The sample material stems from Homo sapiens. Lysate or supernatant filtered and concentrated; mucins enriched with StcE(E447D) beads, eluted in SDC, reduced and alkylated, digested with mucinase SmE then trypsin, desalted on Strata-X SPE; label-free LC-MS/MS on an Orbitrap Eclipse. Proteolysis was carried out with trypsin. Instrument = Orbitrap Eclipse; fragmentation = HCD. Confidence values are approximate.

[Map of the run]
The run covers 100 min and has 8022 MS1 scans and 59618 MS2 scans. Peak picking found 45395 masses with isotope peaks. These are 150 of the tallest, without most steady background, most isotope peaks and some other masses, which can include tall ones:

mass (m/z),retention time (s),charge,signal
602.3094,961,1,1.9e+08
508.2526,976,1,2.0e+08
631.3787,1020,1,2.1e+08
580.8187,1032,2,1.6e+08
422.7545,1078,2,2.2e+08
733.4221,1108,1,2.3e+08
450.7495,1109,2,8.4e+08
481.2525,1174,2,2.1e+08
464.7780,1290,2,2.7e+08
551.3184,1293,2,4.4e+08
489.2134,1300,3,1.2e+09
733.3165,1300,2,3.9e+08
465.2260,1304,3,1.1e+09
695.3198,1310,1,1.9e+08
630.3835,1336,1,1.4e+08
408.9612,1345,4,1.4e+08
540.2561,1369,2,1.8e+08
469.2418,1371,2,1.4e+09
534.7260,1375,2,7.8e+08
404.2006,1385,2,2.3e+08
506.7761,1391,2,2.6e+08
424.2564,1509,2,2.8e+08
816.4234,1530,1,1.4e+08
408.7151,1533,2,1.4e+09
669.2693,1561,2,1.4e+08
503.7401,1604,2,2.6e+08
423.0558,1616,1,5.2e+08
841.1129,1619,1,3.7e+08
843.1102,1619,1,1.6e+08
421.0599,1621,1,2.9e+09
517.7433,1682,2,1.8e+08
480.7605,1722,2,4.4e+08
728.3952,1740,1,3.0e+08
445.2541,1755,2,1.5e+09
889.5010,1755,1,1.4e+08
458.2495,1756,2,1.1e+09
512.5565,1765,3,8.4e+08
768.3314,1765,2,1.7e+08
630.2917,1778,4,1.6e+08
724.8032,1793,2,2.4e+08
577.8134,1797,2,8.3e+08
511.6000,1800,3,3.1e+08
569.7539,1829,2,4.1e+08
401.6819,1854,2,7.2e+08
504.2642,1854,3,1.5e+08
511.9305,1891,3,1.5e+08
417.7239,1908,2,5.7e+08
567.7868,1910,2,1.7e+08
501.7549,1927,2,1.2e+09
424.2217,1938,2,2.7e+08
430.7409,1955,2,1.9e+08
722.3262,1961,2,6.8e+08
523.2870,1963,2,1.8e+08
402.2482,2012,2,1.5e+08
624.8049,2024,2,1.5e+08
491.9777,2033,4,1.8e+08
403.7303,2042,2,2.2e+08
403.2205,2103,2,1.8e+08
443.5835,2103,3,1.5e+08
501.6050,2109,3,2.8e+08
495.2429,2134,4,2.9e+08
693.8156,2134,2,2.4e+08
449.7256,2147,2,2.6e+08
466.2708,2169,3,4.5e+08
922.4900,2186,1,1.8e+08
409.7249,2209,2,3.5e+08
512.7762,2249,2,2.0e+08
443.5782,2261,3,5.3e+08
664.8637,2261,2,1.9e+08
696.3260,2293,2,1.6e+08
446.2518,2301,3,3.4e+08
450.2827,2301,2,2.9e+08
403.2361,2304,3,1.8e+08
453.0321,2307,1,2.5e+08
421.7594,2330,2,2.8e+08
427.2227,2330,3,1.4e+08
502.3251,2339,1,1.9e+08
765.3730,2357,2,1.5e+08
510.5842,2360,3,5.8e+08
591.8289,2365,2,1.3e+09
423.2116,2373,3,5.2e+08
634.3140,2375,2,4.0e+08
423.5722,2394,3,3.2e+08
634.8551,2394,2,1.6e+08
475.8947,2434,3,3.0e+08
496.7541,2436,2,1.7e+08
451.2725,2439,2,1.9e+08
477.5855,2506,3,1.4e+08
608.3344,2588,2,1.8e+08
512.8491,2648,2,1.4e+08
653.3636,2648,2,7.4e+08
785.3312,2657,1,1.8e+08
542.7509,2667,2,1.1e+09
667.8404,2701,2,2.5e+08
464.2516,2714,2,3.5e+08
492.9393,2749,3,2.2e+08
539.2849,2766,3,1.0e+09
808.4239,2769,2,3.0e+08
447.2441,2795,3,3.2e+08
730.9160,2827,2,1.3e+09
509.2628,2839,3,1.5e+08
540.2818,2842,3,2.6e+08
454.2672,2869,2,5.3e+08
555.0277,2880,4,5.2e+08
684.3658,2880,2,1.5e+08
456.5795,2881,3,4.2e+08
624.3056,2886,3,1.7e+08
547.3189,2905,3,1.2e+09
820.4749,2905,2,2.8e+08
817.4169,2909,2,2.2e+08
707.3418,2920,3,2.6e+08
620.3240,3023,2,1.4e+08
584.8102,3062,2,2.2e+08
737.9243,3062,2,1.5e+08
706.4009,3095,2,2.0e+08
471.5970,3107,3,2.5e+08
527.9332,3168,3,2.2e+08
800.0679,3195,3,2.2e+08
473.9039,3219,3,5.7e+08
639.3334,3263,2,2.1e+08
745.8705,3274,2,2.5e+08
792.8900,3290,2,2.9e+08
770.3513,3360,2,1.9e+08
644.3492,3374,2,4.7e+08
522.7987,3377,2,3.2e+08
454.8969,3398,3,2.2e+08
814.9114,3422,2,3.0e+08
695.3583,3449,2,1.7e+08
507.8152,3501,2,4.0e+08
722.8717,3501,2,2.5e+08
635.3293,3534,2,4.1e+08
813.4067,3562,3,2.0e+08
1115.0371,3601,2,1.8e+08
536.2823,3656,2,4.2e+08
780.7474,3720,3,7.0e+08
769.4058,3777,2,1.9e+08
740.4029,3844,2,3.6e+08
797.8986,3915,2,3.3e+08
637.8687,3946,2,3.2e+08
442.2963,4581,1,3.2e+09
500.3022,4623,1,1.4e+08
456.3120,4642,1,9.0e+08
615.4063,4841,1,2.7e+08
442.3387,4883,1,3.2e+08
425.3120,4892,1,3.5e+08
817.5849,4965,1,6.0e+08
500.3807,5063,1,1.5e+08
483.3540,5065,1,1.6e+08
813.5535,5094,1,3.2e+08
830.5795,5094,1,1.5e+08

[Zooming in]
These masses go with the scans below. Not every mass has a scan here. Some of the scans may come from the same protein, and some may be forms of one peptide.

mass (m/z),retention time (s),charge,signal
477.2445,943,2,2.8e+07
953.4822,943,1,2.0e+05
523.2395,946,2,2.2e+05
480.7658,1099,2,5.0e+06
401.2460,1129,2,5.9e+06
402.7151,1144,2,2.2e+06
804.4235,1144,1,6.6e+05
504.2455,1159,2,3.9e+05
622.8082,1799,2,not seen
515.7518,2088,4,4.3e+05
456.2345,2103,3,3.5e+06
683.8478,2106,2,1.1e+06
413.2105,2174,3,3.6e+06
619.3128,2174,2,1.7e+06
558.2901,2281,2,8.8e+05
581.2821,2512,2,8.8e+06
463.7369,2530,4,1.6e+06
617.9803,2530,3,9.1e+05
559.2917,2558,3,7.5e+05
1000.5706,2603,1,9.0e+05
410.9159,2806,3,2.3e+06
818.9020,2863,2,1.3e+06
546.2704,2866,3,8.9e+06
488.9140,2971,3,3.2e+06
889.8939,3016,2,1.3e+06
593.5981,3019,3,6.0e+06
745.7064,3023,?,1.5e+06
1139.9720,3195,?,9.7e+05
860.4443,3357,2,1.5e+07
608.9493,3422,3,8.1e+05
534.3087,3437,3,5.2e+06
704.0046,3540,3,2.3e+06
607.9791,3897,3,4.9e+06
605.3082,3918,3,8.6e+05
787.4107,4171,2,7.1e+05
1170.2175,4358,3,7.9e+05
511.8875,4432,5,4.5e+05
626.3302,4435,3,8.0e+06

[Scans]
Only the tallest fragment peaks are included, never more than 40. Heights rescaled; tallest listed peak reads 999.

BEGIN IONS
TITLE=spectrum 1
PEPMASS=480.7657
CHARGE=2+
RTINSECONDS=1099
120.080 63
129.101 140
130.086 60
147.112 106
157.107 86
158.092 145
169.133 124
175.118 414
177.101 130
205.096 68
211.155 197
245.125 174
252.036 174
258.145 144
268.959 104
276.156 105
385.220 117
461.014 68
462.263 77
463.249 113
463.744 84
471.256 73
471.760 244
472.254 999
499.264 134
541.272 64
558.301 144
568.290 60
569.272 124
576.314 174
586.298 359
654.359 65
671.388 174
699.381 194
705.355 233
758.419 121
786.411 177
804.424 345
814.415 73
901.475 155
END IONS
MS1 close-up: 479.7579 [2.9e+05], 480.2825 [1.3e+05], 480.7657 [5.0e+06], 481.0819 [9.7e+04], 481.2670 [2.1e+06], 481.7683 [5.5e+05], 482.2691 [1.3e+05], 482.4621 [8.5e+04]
Ions assigned: y1-18 157.107, y1-17 158.092, y1 175.118, b3 385.220, y4 462.263, parent-18^2+ 471.760, parent-17^2+ 472.254, b4 499.264, y5-18 558.301, b5-18 568.290, b5-17 569.272, y5 576.314, b5 586.298, a7 758.419, b7 786.411, y7 804.424
Possible peptides:
- RLDNSTVR, 0.98
Protein: Liprin-alpha-2 (PPFIA2, O75334)

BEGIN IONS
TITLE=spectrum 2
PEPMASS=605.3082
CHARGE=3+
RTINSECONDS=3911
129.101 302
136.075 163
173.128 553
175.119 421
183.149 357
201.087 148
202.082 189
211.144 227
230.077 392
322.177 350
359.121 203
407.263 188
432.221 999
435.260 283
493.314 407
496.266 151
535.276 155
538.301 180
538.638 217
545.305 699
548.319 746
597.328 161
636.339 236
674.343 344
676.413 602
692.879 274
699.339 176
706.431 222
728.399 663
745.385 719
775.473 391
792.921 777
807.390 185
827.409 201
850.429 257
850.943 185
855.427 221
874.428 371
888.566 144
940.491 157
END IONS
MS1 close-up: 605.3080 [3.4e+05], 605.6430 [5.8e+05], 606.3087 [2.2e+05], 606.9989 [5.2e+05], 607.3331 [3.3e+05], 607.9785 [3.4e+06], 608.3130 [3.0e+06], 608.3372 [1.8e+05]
Ions assigned: y1 175.119, int(EA) 201.087, a2 202.082, b2 230.077, b3 359.121, y4 432.221, b9^2+ 535.276, y5 545.305, y11^2+ 636.339, y6 674.343, y12^2+ 692.879, b6 699.339, y13^2+ 728.399, y7 745.385, y14^2+ 792.921, b7 827.409, y15^2+ 850.429, y8 874.428, b8 940.491
Possible peptides:
- NDEALRQLEAELGAER, 0.99
Protein: Sepiapterin reductase (SPR, P35270)

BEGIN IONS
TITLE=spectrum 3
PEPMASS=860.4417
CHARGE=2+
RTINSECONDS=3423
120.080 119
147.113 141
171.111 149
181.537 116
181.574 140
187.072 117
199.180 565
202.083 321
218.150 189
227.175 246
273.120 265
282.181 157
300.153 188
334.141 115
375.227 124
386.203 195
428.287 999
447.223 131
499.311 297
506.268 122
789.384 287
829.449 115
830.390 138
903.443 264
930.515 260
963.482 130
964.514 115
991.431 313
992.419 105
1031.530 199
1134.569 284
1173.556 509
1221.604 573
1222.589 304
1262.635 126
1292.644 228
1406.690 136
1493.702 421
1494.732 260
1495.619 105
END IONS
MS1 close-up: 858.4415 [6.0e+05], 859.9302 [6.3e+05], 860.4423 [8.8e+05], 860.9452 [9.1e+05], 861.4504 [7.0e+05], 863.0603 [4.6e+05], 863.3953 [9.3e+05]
Ions assigned: y1 147.113, a2 199.180, int(SN) 202.083, y2 218.150, b2 227.175, int(SNA) 273.120, int(LAP) 282.181, int(ISNA) 386.203, y4 428.287, y8 829.449, y9 930.515, y11 1134.569, y12 1221.604, y13 1292.644, y14 1406.690, y15 1493.702
Possible peptides:
- IISNASCTTNCLAPLAK, 0.99
Protein: Glyceraldehyde-3-phosphate dehydrogenase (GAPDH, P04406)

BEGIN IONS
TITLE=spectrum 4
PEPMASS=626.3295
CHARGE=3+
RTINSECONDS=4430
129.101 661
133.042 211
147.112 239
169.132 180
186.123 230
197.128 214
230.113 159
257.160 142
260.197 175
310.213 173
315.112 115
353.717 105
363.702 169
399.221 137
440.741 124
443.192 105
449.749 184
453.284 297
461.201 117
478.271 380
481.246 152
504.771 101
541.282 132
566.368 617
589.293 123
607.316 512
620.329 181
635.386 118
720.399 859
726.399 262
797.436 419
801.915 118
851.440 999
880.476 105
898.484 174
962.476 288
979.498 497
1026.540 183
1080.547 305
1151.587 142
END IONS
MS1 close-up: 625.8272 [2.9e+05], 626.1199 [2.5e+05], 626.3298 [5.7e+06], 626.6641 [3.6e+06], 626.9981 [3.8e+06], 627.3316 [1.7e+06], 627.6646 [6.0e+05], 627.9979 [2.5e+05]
Ions assigned: y1-18 129.101, imm(C(cam)) 133.042, y1 147.112, int(PV-28) 169.132, int(GK) 186.123, int(PV) 197.128, int(TQ) 230.113, b3 257.160, y2 260.197, int(PVI) 310.213, b7^2+ 363.702, b8^2+ 399.221, b9-18^2+ 440.741, b9^2+ 449.749, b5 453.284, y4 478.271, y8-18^2+ 481.246, b10-18^2+ 504.771, int(PVIC[+57.0215]A) 541.282, b6 566.368, y5 607.316, parent-18^3+ 620.329, y6 720.399, b7 726.399, b8 797.436, y14-18^2+ 801.915, y7 851.440, b9-18 880.476, b9 898.484, y8-17 962.476, y8 979.498, b10 1026.540, y9 1080.547, y10 1151.587
Possible peptides:
- AGKPVIC[+57.0215]ATQMLESMIK, 0.99
Protein: Pyruvate kinase PKM (PKM, P14618)

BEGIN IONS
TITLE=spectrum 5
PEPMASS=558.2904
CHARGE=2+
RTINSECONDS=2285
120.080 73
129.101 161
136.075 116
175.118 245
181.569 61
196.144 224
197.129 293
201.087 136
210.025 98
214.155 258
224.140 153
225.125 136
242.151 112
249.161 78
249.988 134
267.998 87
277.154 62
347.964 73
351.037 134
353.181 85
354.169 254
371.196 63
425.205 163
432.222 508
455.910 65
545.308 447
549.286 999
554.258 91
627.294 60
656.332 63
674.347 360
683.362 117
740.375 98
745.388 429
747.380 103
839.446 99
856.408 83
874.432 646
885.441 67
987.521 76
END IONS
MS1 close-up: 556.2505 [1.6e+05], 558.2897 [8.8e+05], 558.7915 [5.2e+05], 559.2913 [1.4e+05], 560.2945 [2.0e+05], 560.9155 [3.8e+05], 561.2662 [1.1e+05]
Relative to scan 2, this peptide measures about 698.34 Da lighter. The peaks in common include scan 2's y1, y4, y5, y6, y7 and y8. Moved by the same mass: scan 2's b8 to 242.151 (b2 here).
Ions assigned: y1 175.118, int(EA) 201.087, a2 214.155, b2-18 224.140, b2-17 225.125, b2 242.151, b3-18 353.181, b3-17 354.169, b3 371.196, b4-17 425.205, y4 432.222, y5 545.308, parent-18^2+ 549.286, b5-17 554.258, y6-18 656.332, y6 674.347, y7 745.388, y8-18 856.408, y8 874.432, y9 987.521
Possible peptides:
- QLEAELGAER, 0.99
Protein: Sepiapterin reductase (SPR, P35270)

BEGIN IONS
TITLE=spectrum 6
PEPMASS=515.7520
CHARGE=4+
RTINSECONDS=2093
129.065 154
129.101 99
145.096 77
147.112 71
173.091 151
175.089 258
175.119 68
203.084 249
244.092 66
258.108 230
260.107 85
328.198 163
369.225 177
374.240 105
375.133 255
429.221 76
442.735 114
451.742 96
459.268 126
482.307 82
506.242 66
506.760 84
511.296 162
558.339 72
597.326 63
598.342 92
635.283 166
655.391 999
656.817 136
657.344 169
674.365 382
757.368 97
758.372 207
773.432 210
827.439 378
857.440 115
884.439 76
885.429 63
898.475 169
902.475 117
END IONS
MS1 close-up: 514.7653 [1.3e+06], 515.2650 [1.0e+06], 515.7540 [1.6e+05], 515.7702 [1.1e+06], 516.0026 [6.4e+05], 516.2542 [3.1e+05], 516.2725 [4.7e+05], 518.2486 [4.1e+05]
Ions assigned: y1-18 129.101, y1 147.112, b4 506.242, b5 635.283, y11^2+ 656.817
Possible peptides:
- RFDSELSQAHEEAQREK, 0.90
Protein: Unconventional myosin-XVIIIa (MYO18A, Q92614)
Probable co-eluting peptide: MAGDPVANVR, charge 2, m/z 515.26; its peaks: y1 175.119, b2 203.084, b3 260.107, b4 375.133, y4 459.268, y5 558.339, y6 655.391, y8 827.439, y9 898.475

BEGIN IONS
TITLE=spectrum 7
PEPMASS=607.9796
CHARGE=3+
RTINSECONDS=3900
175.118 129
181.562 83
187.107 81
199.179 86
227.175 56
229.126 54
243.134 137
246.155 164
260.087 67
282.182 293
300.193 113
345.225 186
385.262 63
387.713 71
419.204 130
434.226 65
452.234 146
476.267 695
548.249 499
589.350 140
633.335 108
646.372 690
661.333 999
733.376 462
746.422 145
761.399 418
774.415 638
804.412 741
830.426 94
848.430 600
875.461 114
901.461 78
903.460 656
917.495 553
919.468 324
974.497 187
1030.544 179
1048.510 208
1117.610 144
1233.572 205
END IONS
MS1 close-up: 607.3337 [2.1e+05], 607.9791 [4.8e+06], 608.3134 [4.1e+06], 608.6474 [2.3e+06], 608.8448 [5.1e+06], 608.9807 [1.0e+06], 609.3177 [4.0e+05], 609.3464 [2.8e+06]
Ions assigned: y1 175.118, int(IL-28) 199.179, int(IL) 227.175, int(EI) 243.134, y2 246.155, int(SDG) 260.087, y3 345.225, b6^2+ 387.713, b3 419.204, b7^2+ 452.234, y4 476.267, b4 548.249, y5 589.350, a5 633.335, y6 646.372, b5 661.333, a6 746.422, y7 761.399, b6 774.415, y8-18 830.426, y8 848.430, a7 875.461, y9-18 901.461, b7 903.460, y9 919.468, b8 974.497, y10 1048.510, b11 1233.572
Possible peptides:
- RFDEILEASDGIMVAR, 0.99
Protein: Pyruvate kinase PKM (PKM, P14618)
Probable co-eluting peptide: VSILAAIDEASK, charge 2, m/z 608.84; its peaks: b2 187.107, b3 300.193, y4 434.226, y7 733.376, y8 804.412, y9 917.495, y11 1117.610

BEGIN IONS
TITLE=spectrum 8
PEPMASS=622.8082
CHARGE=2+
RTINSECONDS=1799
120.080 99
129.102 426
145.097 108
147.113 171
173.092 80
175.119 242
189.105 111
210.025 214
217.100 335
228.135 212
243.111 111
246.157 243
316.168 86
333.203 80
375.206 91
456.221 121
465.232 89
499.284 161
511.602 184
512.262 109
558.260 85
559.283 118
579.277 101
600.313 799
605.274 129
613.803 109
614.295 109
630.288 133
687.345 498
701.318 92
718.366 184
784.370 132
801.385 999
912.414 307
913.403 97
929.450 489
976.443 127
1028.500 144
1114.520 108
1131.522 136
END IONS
Ions assigned: y1 175.119, a2 189.105, b2 217.100, int(VQ) 228.135, int(QN) 243.111, y2 246.157, b3 316.168, y8-18^2+ 456.221, y8^2+ 465.232, b5 558.260, y5 600.313, parent-18^2+ 613.803, parent-17^2+ 614.295, y6 687.345, y7-17 784.370, y7 801.385, y8-17 912.414, y8 929.450, y9 1028.500, y10 1131.522
Possible peptides:
- LCVQNSPQEAR, 0.99
Protein: Cleavage stimulation factor subunit 2 (CSTF2, P33240)

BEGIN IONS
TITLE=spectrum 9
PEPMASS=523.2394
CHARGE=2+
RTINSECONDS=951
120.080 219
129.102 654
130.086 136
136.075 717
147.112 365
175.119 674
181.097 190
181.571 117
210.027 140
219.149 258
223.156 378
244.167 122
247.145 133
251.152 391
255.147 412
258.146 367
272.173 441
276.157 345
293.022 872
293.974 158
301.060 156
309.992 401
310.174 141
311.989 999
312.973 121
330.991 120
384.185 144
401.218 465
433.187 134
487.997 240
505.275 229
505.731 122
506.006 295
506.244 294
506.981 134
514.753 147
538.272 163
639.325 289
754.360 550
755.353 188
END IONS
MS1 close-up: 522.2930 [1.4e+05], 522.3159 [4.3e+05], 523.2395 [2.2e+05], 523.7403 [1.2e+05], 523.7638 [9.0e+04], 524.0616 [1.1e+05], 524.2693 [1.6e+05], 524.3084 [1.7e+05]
Ions assigned: imm(Y) 136.075, y1 175.119, y3-17 384.185, y3 401.218, y7-17^2+ 433.187, y4 538.272, y5 639.325, y6 754.360
Possible peptides:
- YQDTHPER, 0.99
Protein: Mannose-1-phosphate guanylyltransferase regulatory subunit alpha (GMPPA, Q96IJ6)

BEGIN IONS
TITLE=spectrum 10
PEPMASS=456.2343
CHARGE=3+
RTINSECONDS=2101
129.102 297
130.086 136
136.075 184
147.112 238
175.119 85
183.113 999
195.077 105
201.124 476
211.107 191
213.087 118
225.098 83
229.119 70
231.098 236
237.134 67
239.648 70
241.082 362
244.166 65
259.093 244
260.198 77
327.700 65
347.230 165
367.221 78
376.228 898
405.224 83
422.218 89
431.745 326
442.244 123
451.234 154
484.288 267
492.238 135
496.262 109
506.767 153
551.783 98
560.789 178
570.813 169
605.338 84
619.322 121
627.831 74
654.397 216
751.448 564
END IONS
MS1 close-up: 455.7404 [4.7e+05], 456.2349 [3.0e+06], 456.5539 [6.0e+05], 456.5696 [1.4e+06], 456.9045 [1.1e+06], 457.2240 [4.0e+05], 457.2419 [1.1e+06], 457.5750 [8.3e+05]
Ions assigned: y1-18 129.102, y1-17 130.086, y1 147.112, a2 201.124, b2-18 211.107, int(HS) 225.098, b2 229.119, int(EE-28) 231.098, int(EE-18) 241.082, int(EE) 259.093, y2 260.198, y6^2+ 327.700, y3 347.230, y7-18^2+ 367.221, y7^2+ 376.228, int(PGIH) 405.224, y8-18^2+ 431.745, y4 484.288, y9-18^2+ 496.262, y10-18^2+ 560.789, int(PGIHSL) 605.338, y11^2+ 619.322, y6 654.397, y7 751.448
Possible peptides:
- EVEEEPGIHSLK, 0.99
Protein: Hypoxia up-regulated protein 1 (HYOU1, Q9Y4L1)

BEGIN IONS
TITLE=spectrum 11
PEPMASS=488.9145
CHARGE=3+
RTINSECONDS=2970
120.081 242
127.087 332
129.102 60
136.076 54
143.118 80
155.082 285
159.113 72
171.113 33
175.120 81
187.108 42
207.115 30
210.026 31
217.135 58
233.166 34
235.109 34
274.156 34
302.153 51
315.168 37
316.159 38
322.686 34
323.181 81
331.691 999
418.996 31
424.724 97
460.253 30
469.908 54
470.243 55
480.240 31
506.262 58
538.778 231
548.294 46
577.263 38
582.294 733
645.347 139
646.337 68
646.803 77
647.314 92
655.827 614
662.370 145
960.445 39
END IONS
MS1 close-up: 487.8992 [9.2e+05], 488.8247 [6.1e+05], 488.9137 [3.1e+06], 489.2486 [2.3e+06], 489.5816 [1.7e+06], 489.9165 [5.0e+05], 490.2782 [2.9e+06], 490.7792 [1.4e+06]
Ions assigned: imm(F) 120.081, a2 127.087, b2 155.082, int(SV-28) 159.113, y1 175.120, int(SV) 187.108, int(FS-28) 207.115, int(FS) 235.109, a3 274.156, b3 302.153, y5-18^2+ 322.686, y5-17^2+ 323.181, y5^2+ 331.691, y7^2+ 424.724, y12^3+ 469.908, b5-18 470.243, y8-18^2+ 480.240, y9^2+ 538.778, y4-17 548.294, y10^2+ 582.294, y5-17 645.347, y11-17^2+ 647.314, y11^2+ 655.827, y5 662.370, y8-17 960.445
Possible peptides:
- GPFSVEADPSRFR, 0.99
Protein: Beta-1,3-N-acetylglucosaminyltransferase lunatic fringe (LFNG, Q8NES3)

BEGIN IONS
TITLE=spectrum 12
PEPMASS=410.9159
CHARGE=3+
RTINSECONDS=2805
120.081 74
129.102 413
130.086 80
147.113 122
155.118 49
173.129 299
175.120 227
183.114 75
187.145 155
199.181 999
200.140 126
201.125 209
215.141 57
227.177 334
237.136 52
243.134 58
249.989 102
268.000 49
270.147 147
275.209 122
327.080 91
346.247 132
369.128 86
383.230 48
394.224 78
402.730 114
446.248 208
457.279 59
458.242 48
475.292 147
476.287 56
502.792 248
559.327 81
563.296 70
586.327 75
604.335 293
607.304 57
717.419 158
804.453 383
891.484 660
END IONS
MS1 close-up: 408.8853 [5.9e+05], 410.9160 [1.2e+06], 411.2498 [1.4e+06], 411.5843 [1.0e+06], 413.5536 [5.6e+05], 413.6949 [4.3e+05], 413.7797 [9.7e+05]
Ions assigned: y1-18 129.102, y1-17 130.086, y1 147.113, a2 199.181, b2 227.177, y8^2+ 402.730, y10^2+ 502.792, y11^2+ 559.327, y7 717.419, y8 804.453
Possible peptides:
- LIVTSATLDAVK, 0.90
Protein: ATP-dependent RNA helicase DHX8 (DHX8, Q14562)

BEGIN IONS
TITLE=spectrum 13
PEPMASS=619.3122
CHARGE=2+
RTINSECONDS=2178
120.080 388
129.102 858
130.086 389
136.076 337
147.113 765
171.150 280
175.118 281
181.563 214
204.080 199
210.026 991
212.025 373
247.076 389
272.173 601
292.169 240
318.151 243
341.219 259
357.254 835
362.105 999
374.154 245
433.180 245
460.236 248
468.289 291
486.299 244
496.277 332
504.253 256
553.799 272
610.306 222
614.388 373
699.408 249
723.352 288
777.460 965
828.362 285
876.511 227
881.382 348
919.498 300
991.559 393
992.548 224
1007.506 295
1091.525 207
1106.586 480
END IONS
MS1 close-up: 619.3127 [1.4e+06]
Ions assigned: y1-17 130.086, imm(Y) 136.076, y1 147.113, b2 247.076, int(YK) 292.169, y3 357.254, b3 362.105, y4-18 468.289, y4 486.299, y8^2+ 496.277, y9^2+ 553.799, parent-18^2+ 610.306, y5 614.388, y6 777.460, y7 876.511, b7 881.382, y8 991.559, b9 1091.525, y9 1106.586
Possible peptides:
- MDDVYKEPLK, 0.99
Protein: Disintegrin and metalloproteinase domain-containing protein 9 (ADAM9, Q13443)

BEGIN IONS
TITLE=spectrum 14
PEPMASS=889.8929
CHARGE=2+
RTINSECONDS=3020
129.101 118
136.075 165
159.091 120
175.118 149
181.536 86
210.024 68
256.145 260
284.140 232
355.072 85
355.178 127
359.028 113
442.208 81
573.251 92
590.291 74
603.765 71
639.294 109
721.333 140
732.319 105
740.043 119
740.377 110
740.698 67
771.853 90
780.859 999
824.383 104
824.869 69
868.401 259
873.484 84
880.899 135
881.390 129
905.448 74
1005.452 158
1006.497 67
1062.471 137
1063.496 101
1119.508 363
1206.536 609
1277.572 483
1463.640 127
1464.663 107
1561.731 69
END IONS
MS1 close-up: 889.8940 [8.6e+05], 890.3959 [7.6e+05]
Ions assigned: imm(W) 159.091, y1 175.118, int(PW-28) 256.145, int(PW) 284.140, int(PWA) 355.178, int(SPWA) 442.208, b5 573.251, y5 590.291, y11^2+ 603.765, y12^2+ 639.294, y6 721.333, y13^2+ 732.319, y14-18^2+ 771.853, y14^2+ 780.859, y15^2+ 824.383, y7 868.401, parent-18^2+ 880.899, parent-17^2+ 881.390, y8 1005.452, y9 1062.471, y10 1119.508, y11 1206.536, y12 1277.572, y13 1463.640
Possible peptides:
- MSPWASGGHFMNTAER, 0.99
Protein: Beta-1,3-N-acetylglucosaminyltransferase lunatic fringe (LFNG, Q8NES3)

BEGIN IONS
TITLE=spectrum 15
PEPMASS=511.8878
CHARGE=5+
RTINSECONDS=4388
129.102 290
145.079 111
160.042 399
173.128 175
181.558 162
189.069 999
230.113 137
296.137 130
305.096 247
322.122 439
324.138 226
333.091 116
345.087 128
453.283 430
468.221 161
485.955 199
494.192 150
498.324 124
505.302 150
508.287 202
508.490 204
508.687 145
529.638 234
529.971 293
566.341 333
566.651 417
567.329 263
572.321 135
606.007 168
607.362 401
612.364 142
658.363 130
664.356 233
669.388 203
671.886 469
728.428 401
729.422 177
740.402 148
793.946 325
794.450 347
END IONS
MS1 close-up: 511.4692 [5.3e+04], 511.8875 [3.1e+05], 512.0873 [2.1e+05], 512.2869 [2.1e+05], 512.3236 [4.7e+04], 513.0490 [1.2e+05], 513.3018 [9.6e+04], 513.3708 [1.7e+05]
Ions assigned: b5 453.283, y12^3+ 485.955, y8^2+ 498.324, parent-18^5+ 508.287, parent-17^5+ 508.490, parent-17^5+ M+1 508.687, y13^3+ 529.638, y13^3+ M+1 529.971, y14^3+ 572.321, y15^3+ 606.007, y10^2+ 607.362, b7 669.388, y11^2+ 671.886, y12^2+ 728.428, b8 740.402, y13^2+ 793.946, b22^3+ 794.450
Possible peptides:
- AGKPVICATQMLESMIKKPRPTR, 0.90
Protein: Pyruvate kinase PKM (PKM, P14618)

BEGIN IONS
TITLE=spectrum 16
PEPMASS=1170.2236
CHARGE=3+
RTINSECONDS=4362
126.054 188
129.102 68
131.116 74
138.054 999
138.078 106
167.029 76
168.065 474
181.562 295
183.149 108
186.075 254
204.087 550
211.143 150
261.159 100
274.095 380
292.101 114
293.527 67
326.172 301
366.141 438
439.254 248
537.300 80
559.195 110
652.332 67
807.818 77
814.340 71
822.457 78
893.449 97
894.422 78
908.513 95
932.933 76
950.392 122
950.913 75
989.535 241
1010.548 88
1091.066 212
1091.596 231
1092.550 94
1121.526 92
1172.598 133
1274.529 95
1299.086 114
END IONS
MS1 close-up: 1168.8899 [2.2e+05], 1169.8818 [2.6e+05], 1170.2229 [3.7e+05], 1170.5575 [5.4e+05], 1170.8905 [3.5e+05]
Ions assigned: nothing assigned
Possible peptides: no reliable match

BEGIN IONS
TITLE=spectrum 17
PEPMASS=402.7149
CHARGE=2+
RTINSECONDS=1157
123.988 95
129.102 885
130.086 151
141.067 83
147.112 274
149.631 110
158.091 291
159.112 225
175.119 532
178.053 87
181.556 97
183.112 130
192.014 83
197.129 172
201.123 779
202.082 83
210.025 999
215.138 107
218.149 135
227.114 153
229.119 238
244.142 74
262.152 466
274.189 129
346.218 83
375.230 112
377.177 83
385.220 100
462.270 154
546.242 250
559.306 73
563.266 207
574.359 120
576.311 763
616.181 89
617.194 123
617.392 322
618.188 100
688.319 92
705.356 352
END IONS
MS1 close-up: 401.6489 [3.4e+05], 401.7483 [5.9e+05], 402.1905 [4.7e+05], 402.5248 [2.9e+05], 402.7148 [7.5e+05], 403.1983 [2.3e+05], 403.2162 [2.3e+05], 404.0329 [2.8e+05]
Relative to scan 1, the neutral mass is about 156.10 Da lighter. Recurring here: scan 1's y1, y4 and y5. Moved by the same mass: scan 1's b3 to 229.119 (b2 here).
Ions assigned: y1-17 158.091, y1 175.119, a2 201.123, b2 229.119, y2 274.189, y3 375.230, y4 462.270, y5 576.311
Possible peptides:
- LDNSTVR, 0.98
Protein: Liprin-alpha-2 (PPFIA2, O75334)

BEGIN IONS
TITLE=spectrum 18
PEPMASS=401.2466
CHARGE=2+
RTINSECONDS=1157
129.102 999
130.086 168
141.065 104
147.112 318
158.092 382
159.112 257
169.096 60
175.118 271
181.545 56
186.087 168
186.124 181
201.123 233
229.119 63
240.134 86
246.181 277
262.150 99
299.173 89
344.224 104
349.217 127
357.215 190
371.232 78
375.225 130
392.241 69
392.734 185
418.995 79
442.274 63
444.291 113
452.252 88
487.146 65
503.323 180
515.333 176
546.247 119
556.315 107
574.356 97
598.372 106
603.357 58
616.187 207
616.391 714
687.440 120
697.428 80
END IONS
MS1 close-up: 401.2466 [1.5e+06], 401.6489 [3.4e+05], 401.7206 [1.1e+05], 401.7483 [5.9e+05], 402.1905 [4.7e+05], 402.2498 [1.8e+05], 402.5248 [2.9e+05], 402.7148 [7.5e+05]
Ions assigned: y1-18 129.102, y1-17 130.086, y1 147.112, a2 158.092, b2 186.087, b3 299.173, y6^2+ 344.224, y3-18 357.215, y3 375.225, parent-18^2+ 392.241, parent-17^2+ 392.734, y4 503.323, y5 616.391, y6 687.440
Possible peptides:
- NALKLDK, 0.98
Protein: N-alpha-acetyltransferase 16, NatA auxiliary subunit (NAA16, Q6N069)

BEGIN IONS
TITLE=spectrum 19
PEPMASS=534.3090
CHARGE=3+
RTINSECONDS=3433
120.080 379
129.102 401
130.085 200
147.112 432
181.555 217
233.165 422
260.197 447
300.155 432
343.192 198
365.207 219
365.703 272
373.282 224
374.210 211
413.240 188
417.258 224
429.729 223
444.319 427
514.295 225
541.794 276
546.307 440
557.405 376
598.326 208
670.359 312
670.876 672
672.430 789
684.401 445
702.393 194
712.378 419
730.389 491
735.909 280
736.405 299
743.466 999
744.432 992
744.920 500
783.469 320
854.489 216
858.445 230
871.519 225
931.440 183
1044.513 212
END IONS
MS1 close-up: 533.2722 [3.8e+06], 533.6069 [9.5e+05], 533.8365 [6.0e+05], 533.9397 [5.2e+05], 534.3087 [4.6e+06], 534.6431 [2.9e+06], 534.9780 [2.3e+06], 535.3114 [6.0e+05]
Ions assigned: y1-18 129.102, y1-17 130.085, y1 147.112, y2 260.197, int(ALD) 300.155, b6^2+ 365.703, y3 373.282, int(ALDL) 413.240, y6 672.430, a6 702.393, b6-18 712.378, b6 730.389, y8-17 783.469, y9-17 854.489, y9 871.519
Possible peptides:
- MVQKKN[+0.9840]AAGALDLLK, 0.45
- MVQKKN[+0.9840]AGAALDLLK, 0.25
- something unlisted, 0.30
Protein: Transcription elongation factor A protein 1 (TCEA1, P23193), if the peptide is right

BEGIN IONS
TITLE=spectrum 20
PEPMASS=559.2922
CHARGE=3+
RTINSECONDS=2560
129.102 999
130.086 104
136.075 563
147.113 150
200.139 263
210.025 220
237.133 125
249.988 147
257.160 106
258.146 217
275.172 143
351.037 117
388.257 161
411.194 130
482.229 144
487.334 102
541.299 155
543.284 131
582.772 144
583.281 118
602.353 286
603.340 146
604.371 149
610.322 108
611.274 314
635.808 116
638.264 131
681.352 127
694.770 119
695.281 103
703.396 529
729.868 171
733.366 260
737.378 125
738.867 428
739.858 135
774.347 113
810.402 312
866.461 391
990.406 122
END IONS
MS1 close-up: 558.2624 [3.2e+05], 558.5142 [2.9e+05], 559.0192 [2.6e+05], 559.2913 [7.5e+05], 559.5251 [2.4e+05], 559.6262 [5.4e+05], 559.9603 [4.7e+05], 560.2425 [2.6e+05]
Ions assigned: y1-18 129.102, y1-17 130.086, imm(Y) 136.075, y1 147.113, b2 200.139, y2-18 257.160, y2-17 258.146, y2 275.172, y3 388.257, int(PPSEA) 482.229, y5 602.353, b6 610.322, b12-18^2+ 635.808, b7 681.352, y6 703.396, y13-18^2+ 729.868, y13^2+ 738.867, b8 810.402, y7 866.461
Possible peptides:
- AKPPSEAEYTDVLQK, 0.99
Protein: Epidermal growth factor receptor kinase substrate 8-like protein 1 (EPS8L1, Q8TE68)

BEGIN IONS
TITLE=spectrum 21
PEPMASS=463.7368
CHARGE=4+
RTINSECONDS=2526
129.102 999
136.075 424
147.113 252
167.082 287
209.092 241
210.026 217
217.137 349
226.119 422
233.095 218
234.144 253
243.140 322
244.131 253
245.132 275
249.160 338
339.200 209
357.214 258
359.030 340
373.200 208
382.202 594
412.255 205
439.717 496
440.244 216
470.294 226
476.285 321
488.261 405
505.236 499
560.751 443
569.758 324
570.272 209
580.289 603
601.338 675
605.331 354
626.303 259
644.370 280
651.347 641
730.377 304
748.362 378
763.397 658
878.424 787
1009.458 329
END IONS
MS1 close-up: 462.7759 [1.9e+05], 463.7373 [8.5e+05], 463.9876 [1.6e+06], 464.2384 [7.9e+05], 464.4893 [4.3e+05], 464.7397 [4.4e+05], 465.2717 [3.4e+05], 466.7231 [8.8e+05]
Ions assigned: y1-18 129.102, y1 147.113, int(LM-28) 217.137, y2 234.144, int(DK) 244.131, int(LM) 245.132, b3-18 339.200, b3 357.214, y7-18^2+ 373.200, y7^2+ 382.202, y8^2+ 439.717, b4 470.294, y4 476.285, y9^2+ 505.236, y10-18^2+ 560.751, y10^2+ 569.758, y15^3+ 580.289, b5 601.338, y5 605.331, y11^2+ 626.303, y13^2+ 748.362, y7 763.397, y8 878.424, y9 1009.458
Possible peptides:
- IDKLMIEMDGTENKSK, 0.99
Protein: Alpha-enolase (ENO1, P06733)

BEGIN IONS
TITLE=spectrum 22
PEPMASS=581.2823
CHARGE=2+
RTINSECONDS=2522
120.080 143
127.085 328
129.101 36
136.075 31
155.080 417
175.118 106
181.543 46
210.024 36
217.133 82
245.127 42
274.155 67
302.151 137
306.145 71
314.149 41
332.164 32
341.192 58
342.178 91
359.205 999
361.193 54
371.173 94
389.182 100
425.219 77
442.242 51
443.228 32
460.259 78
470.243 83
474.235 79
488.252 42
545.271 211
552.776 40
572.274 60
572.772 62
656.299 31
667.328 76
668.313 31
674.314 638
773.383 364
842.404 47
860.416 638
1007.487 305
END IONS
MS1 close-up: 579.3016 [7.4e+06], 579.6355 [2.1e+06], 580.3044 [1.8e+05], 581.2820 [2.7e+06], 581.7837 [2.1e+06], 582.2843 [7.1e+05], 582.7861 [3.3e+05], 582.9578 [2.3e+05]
Against scan 11, the neutral mass is about 303.17 Da lighter. The peaks in common include scan 11's b2, b3 and y1. Moved by the same mass: scan 11's y5 to 359.205 (y3 here).
Ions assigned: imm(F) 120.080, a2 127.085, b2 155.080, y1 175.118, y2-17 245.127, a3 274.155, b3 302.151, int(PFS-18) 314.149, int(PFS) 332.164, y3-18 341.192, y3-17 342.178, y3 359.205, b4-18 371.173, b4 389.182, a5 460.259, b5-18 470.243, y4 474.235, b5 488.252, y5 545.271, y10^2+ 552.776, parent-18^2+ 572.274, parent-17^2+ 572.772, y6-18 656.299, y6 674.314, y7 773.383, y8-18 842.404, y8 860.416, y9 1007.487
Possible peptides:
- GPFSVEADPSR, 0.99
Protein: Beta-1,3-N-acetylglucosaminyltransferase lunatic fringe (LFNG, Q8NES3)

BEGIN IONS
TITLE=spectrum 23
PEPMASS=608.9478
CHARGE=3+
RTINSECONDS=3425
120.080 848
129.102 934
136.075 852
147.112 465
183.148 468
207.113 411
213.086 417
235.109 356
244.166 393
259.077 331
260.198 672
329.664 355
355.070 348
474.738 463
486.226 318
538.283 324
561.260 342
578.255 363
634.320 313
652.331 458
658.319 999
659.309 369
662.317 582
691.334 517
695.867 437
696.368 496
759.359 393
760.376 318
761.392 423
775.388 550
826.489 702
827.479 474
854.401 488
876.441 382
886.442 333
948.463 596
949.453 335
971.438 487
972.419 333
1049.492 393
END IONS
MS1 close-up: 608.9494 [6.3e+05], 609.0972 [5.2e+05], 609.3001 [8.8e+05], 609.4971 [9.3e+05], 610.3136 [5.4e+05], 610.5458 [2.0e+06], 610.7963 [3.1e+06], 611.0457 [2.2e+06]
Ions assigned: imm(Y) 136.075, y5^2+ 329.664, y8^2+ 486.226, y4 561.260, b5 578.255, y5 658.319, b6 691.334, y6 759.359, b7 854.401, y8 971.438
Possible peptides:
- SIHCHLYPDTPWCPR, 0.90
Protein: Beta-1,3-N-acetylglucosaminyltransferase lunatic fringe (LFNG, Q8NES3)

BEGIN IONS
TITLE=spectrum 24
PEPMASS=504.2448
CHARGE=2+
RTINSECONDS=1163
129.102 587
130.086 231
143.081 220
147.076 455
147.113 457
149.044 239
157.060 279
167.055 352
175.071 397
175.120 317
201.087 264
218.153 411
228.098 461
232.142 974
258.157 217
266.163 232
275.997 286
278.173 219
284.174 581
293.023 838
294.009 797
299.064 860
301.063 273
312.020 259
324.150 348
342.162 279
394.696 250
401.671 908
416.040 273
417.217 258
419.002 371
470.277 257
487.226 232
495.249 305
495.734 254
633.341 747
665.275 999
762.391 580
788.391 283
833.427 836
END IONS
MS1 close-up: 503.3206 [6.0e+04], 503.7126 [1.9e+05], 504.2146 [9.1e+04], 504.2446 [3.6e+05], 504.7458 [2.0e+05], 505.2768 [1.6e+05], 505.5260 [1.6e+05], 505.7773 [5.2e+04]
Ions assigned: y1-18 129.102, y1-17 130.086, a2 147.076, y1 147.113, b2-18 157.060, b2 175.071, b3-18 228.098, y2-18 266.163, y2 284.174, y7^2+ 417.217, y4 470.277, parent-18^2+ 495.249, parent-17^2+ 495.734, y5 633.341, y6 762.391, y7 833.427
Possible peptides:
- SSAEYSVHK, 0.99
Protein: Laminin subunit gamma-2 (LAMC2, Q13753)

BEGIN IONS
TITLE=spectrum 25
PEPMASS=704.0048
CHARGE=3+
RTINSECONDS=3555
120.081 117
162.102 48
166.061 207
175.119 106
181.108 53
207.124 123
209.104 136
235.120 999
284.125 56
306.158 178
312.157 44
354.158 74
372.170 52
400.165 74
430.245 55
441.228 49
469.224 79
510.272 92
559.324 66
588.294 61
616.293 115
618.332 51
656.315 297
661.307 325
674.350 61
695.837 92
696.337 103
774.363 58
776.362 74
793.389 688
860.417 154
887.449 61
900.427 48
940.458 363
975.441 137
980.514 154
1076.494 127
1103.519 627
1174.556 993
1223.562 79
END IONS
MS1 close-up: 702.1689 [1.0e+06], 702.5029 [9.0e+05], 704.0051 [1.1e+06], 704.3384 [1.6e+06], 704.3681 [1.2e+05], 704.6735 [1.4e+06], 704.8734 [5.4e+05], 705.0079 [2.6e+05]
Ions assigned: imm(F) 120.081, y1 175.119, y5 559.324, y6 674.350, b6 774.363, y8 860.417, b7 887.449, y9 975.441, y10 1076.494, y11 1223.562
Possible peptides:
- HKEMTFIFTDGEDEALAR, 0.90
Protein: Beta-1,3-N-acetylglucosaminyltransferase lunatic fringe (LFNG, Q8NES3)

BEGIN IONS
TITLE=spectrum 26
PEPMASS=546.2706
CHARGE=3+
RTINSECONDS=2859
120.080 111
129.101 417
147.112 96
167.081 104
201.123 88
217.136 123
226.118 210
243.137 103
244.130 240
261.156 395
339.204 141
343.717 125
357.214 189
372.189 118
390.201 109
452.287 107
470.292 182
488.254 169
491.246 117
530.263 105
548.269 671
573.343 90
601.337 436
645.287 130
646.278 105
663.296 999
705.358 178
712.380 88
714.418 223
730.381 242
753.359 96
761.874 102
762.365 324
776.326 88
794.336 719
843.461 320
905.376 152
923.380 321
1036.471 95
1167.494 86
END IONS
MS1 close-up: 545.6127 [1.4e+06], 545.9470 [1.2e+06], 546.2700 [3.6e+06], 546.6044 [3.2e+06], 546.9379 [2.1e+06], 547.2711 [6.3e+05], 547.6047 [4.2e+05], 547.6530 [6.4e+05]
Against scan 21, this peptide measures about 215.13 Da lighter. Shared peaks include scan 21's b3, b4, b5 and y1. Shifted by that mass: scan 21's y4 to 261.156 (y2 here), y5 to 390.201 (y3 here), y7 to 548.269 (y5 here), y8 to 663.296 (y6 here), y9 to 794.336 (y7 here).
Ions assigned: y1-18 129.101, y1 147.112, a2 201.123, y2-17 244.130, y2 261.156, b3-18 339.204, b3 357.214, y3-18 372.189, y3 390.201, b4-18 452.287, b4 470.292, int(DKLM) 488.254, y4 491.246, y5-18 530.263, y5 548.269, a5 573.343, b5 601.337, y6-18 645.287, y6-17 646.278, y6 663.296, b6 714.418, y13-18^2+ 753.359, y13^2+ 762.365, y7-18 776.326, y7 794.336, b7 843.461, y8-18 905.376, y8 923.380, y9 1036.471, y10 1167.494
Possible peptides:
- IDKLMIEMDGTENK, 0.99
Protein: Alpha-enolase (ENO1, P06733)

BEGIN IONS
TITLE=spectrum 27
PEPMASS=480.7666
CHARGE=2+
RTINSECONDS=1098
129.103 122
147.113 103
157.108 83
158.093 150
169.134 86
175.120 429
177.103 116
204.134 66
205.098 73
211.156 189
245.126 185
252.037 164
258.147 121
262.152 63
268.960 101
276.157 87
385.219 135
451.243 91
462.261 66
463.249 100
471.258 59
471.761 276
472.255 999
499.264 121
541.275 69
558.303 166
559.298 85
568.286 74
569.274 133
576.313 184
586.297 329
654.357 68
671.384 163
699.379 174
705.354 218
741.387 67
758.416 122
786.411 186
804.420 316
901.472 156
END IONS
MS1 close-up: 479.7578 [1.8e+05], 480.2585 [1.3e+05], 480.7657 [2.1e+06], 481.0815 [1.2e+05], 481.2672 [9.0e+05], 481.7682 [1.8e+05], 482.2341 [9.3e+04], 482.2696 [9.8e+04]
Same precursor as scan 1 and at about the same time. Shared peaks include scan 1's b3, b4, b5, b7, y1, y4, y5 and y7.
Ions assigned: y1-18 157.108, y1-17 158.093, y1 175.120, b3 385.219, y4 462.261, parent-18^2+ 471.761, parent-17^2+ 472.255, b4 499.264, y5-18 558.303, b5-18 568.286, b5-17 569.274, y5 576.313, b5 586.297, a7 758.416, b7 786.411, y7 804.420
Possible peptides:
- RLDNSTVR, 0.98
Protein: Liprin-alpha-2 (PPFIA2, O75334)

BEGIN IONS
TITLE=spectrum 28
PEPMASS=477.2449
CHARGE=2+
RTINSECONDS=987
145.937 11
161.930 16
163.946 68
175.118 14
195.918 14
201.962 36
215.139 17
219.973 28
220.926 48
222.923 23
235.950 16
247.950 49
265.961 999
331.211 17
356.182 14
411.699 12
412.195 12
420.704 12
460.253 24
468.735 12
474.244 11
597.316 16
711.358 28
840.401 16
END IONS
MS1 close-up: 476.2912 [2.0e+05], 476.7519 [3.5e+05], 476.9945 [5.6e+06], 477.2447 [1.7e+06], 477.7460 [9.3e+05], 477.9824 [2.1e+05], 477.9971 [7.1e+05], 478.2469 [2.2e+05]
Ions assigned: y1 175.118, a2 215.139, y3 331.211, y6^2+ 356.182, y7-18^2+ 411.699, y7-17^2+ 412.195, y7^2+ 420.704, y4 460.253, parent-17^2+ 468.735, y5 597.316, y6 711.358, y7 840.401
Possible peptides:
- IENHEGVR, 0.90
Protein: Pyruvate kinase PKM (PKM, P14618)

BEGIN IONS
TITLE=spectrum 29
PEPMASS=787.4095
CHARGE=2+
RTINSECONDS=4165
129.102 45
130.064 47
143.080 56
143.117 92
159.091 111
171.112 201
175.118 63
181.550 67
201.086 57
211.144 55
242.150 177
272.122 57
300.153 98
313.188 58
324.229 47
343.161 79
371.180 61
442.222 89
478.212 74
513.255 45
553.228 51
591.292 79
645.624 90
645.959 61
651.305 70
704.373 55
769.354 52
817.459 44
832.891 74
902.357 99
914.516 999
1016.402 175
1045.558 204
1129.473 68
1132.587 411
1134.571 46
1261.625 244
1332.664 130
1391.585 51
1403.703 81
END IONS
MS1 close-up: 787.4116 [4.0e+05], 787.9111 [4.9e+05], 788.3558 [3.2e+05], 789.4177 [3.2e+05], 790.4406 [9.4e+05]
Ions assigned: int(AA) 143.080, a2 143.117, b2 171.112, y1 175.118, int(AE) 201.086, int(PL) 211.144, b3 242.150, int(AAE) 272.122, b4 313.188, int(PLL) 324.229, int(AAAE) 343.161, b5 442.222, y4 478.212, y5 591.292, y6 704.373, y7 817.459, y8 914.516, y9 1045.558, y10 1132.587, y11 1261.625, y12 1332.664, y13 1403.703
Possible peptides:
- VAAAESMPLLLECAR, 0.99
Protein: Importin-5 (IPO5, O00410)

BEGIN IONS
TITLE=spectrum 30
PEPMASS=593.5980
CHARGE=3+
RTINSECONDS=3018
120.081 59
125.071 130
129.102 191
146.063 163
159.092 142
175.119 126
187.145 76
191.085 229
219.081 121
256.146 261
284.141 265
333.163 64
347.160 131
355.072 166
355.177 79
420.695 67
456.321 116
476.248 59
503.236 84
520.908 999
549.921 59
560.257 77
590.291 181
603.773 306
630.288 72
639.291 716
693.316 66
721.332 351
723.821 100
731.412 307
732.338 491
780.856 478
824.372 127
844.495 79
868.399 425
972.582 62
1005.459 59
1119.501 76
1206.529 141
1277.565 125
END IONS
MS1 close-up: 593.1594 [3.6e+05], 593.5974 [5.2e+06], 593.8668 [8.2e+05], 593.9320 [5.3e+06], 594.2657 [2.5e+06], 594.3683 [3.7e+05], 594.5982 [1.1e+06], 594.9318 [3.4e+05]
The same neutral mass as scan 14, at another charge and at about the same time. The peaks in common include scan 14's y8, y10, y11, y11^2+, y12, y12^2+, y14^2+ and y15^2+.
Ions assigned: imm(F) 120.081, imm(W) 159.092, y1 175.119, a2 191.085, b2 219.081, int(PW-28) 256.146, int(PW) 284.141, int(PWA) 355.177, y4 476.248, y8^2+ 503.236, y14^3+ 520.908, y15^3+ 549.921, y10^2+ 560.257, y5 590.291, y11^2+ 603.773, y12-18^2+ 630.288, y12^2+ 639.291, y6 721.332, y13-17^2+ 723.821, y13^2+ 732.338, y14^2+ 780.856, y15^2+ 824.372, y7 868.399, y8 1005.459, y10 1119.501, y11 1206.529, y12 1277.565
Possible peptides:
- MSPWASGGHFMNTAER, 0.99
Protein: Beta-1,3-N-acetylglucosaminyltransferase lunatic fringe (LFNG, Q8NES3)

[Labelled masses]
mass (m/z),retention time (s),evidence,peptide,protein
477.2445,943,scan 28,IENHEGVR,PKM
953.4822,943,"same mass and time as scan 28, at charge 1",IENHEGVR,PKM
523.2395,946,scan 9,YQDTHPER,GMPPA
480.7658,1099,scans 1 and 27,RLDNSTVR,PPFIA2
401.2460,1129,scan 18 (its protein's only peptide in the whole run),NALKLDK,NAA16 (rests on one peptide)
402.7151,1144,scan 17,LDNSTVR,PPFIA2
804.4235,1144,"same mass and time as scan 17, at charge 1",LDNSTVR,PPFIA2
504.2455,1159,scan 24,SSAEYSVHK,LAMC2
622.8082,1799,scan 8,LCVQNSPQEAR,CSTF2
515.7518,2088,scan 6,RFDSELSQAHEEAQREK,MYO18A
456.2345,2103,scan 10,EVEEEPGIHSLK,HYOU1
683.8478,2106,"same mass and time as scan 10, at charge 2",EVEEEPGIHSLK,HYOU1
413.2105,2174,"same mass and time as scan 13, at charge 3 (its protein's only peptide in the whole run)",MDDVYKEPLK,ADAM9 (rests on one peptide)
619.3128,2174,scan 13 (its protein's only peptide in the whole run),MDDVYKEPLK,ADAM9 (rests on one peptide)
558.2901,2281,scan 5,QLEAELGAER,SPR
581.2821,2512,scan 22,GPFSVEADPSR,LFNG
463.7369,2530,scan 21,IDKLMIEMDGTENKSK,ENO1
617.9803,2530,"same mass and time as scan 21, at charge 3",IDKLMIEMDGTENKSK,ENO1
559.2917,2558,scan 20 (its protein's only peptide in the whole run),AKPPSEAEYTDVLQK,EPS8L1 (rests on one peptide)
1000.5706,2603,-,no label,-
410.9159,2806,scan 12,LIVTSATLDAVK,DHX8
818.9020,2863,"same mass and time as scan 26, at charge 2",IDKLMIEMDGTENK,ENO1
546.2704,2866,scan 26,IDKLMIEMDGTENK,ENO1
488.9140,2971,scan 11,GPFSVEADPSRFR,LFNG
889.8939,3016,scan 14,MSPWASGGHFMNTAER,LFNG
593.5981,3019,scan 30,MSPWASGGHFMNTAER,LFNG
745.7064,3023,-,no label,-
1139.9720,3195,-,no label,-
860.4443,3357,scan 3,IISNASCTTNCLAPLAK,GAPDH
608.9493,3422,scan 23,SIHCHLYPDTPWCPR,LFNG
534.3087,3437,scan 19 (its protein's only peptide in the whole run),MVQKKN[+0.9840]AAGALDLLK (only a guess),"TCEA1, if the peptide is right (rests on one peptide)"
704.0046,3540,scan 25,HKEMTFIFTDGEDEALAR,LFNG
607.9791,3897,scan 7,RFDEILEASDGIMVAR,PKM
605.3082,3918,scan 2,NDEALRQLEAELGAER,SPR
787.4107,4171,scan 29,VAAAESMPLLLECAR,IPO5
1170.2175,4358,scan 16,no label,-
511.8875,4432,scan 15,AGKPVICATQMLESMIKKPRPTR,PKM
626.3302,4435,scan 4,AGKPVIC[+57.0215]ATQMLESMIK,PKM

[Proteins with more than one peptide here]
- Scans 1, 17 and 27: 2 peptides of Liprin-alpha-2 (PPFIA2, O75334). These scans cover residues 1246-1253 of its 1257 residues.
- Scans 2 and 5: 2 peptides of Sepiapterin reductase (SPR, P35270). These scans cover residues 43-58 of its 261 residues.
- Scans 4, 7, 15 and 28: 4 peptides of Pyruvate kinase PKM (PKM, P14618). These scans cover residues 271-294 and 320-342 of its 531 residues.
- Scans 11, 14, 22, 23, 25 and 30: 5 peptides of Beta-1,3-N-acetylglucosaminyltransferase lunatic fringe (LFNG, Q8NES3). These scans cover residues 141-158, 269-284 and 348-375 of its 379 residues.
- Scans 21 and 26: 2 peptides of Alpha-enolase (ENO1, P06733). These scans cover residues 90-105 of its 434 residues.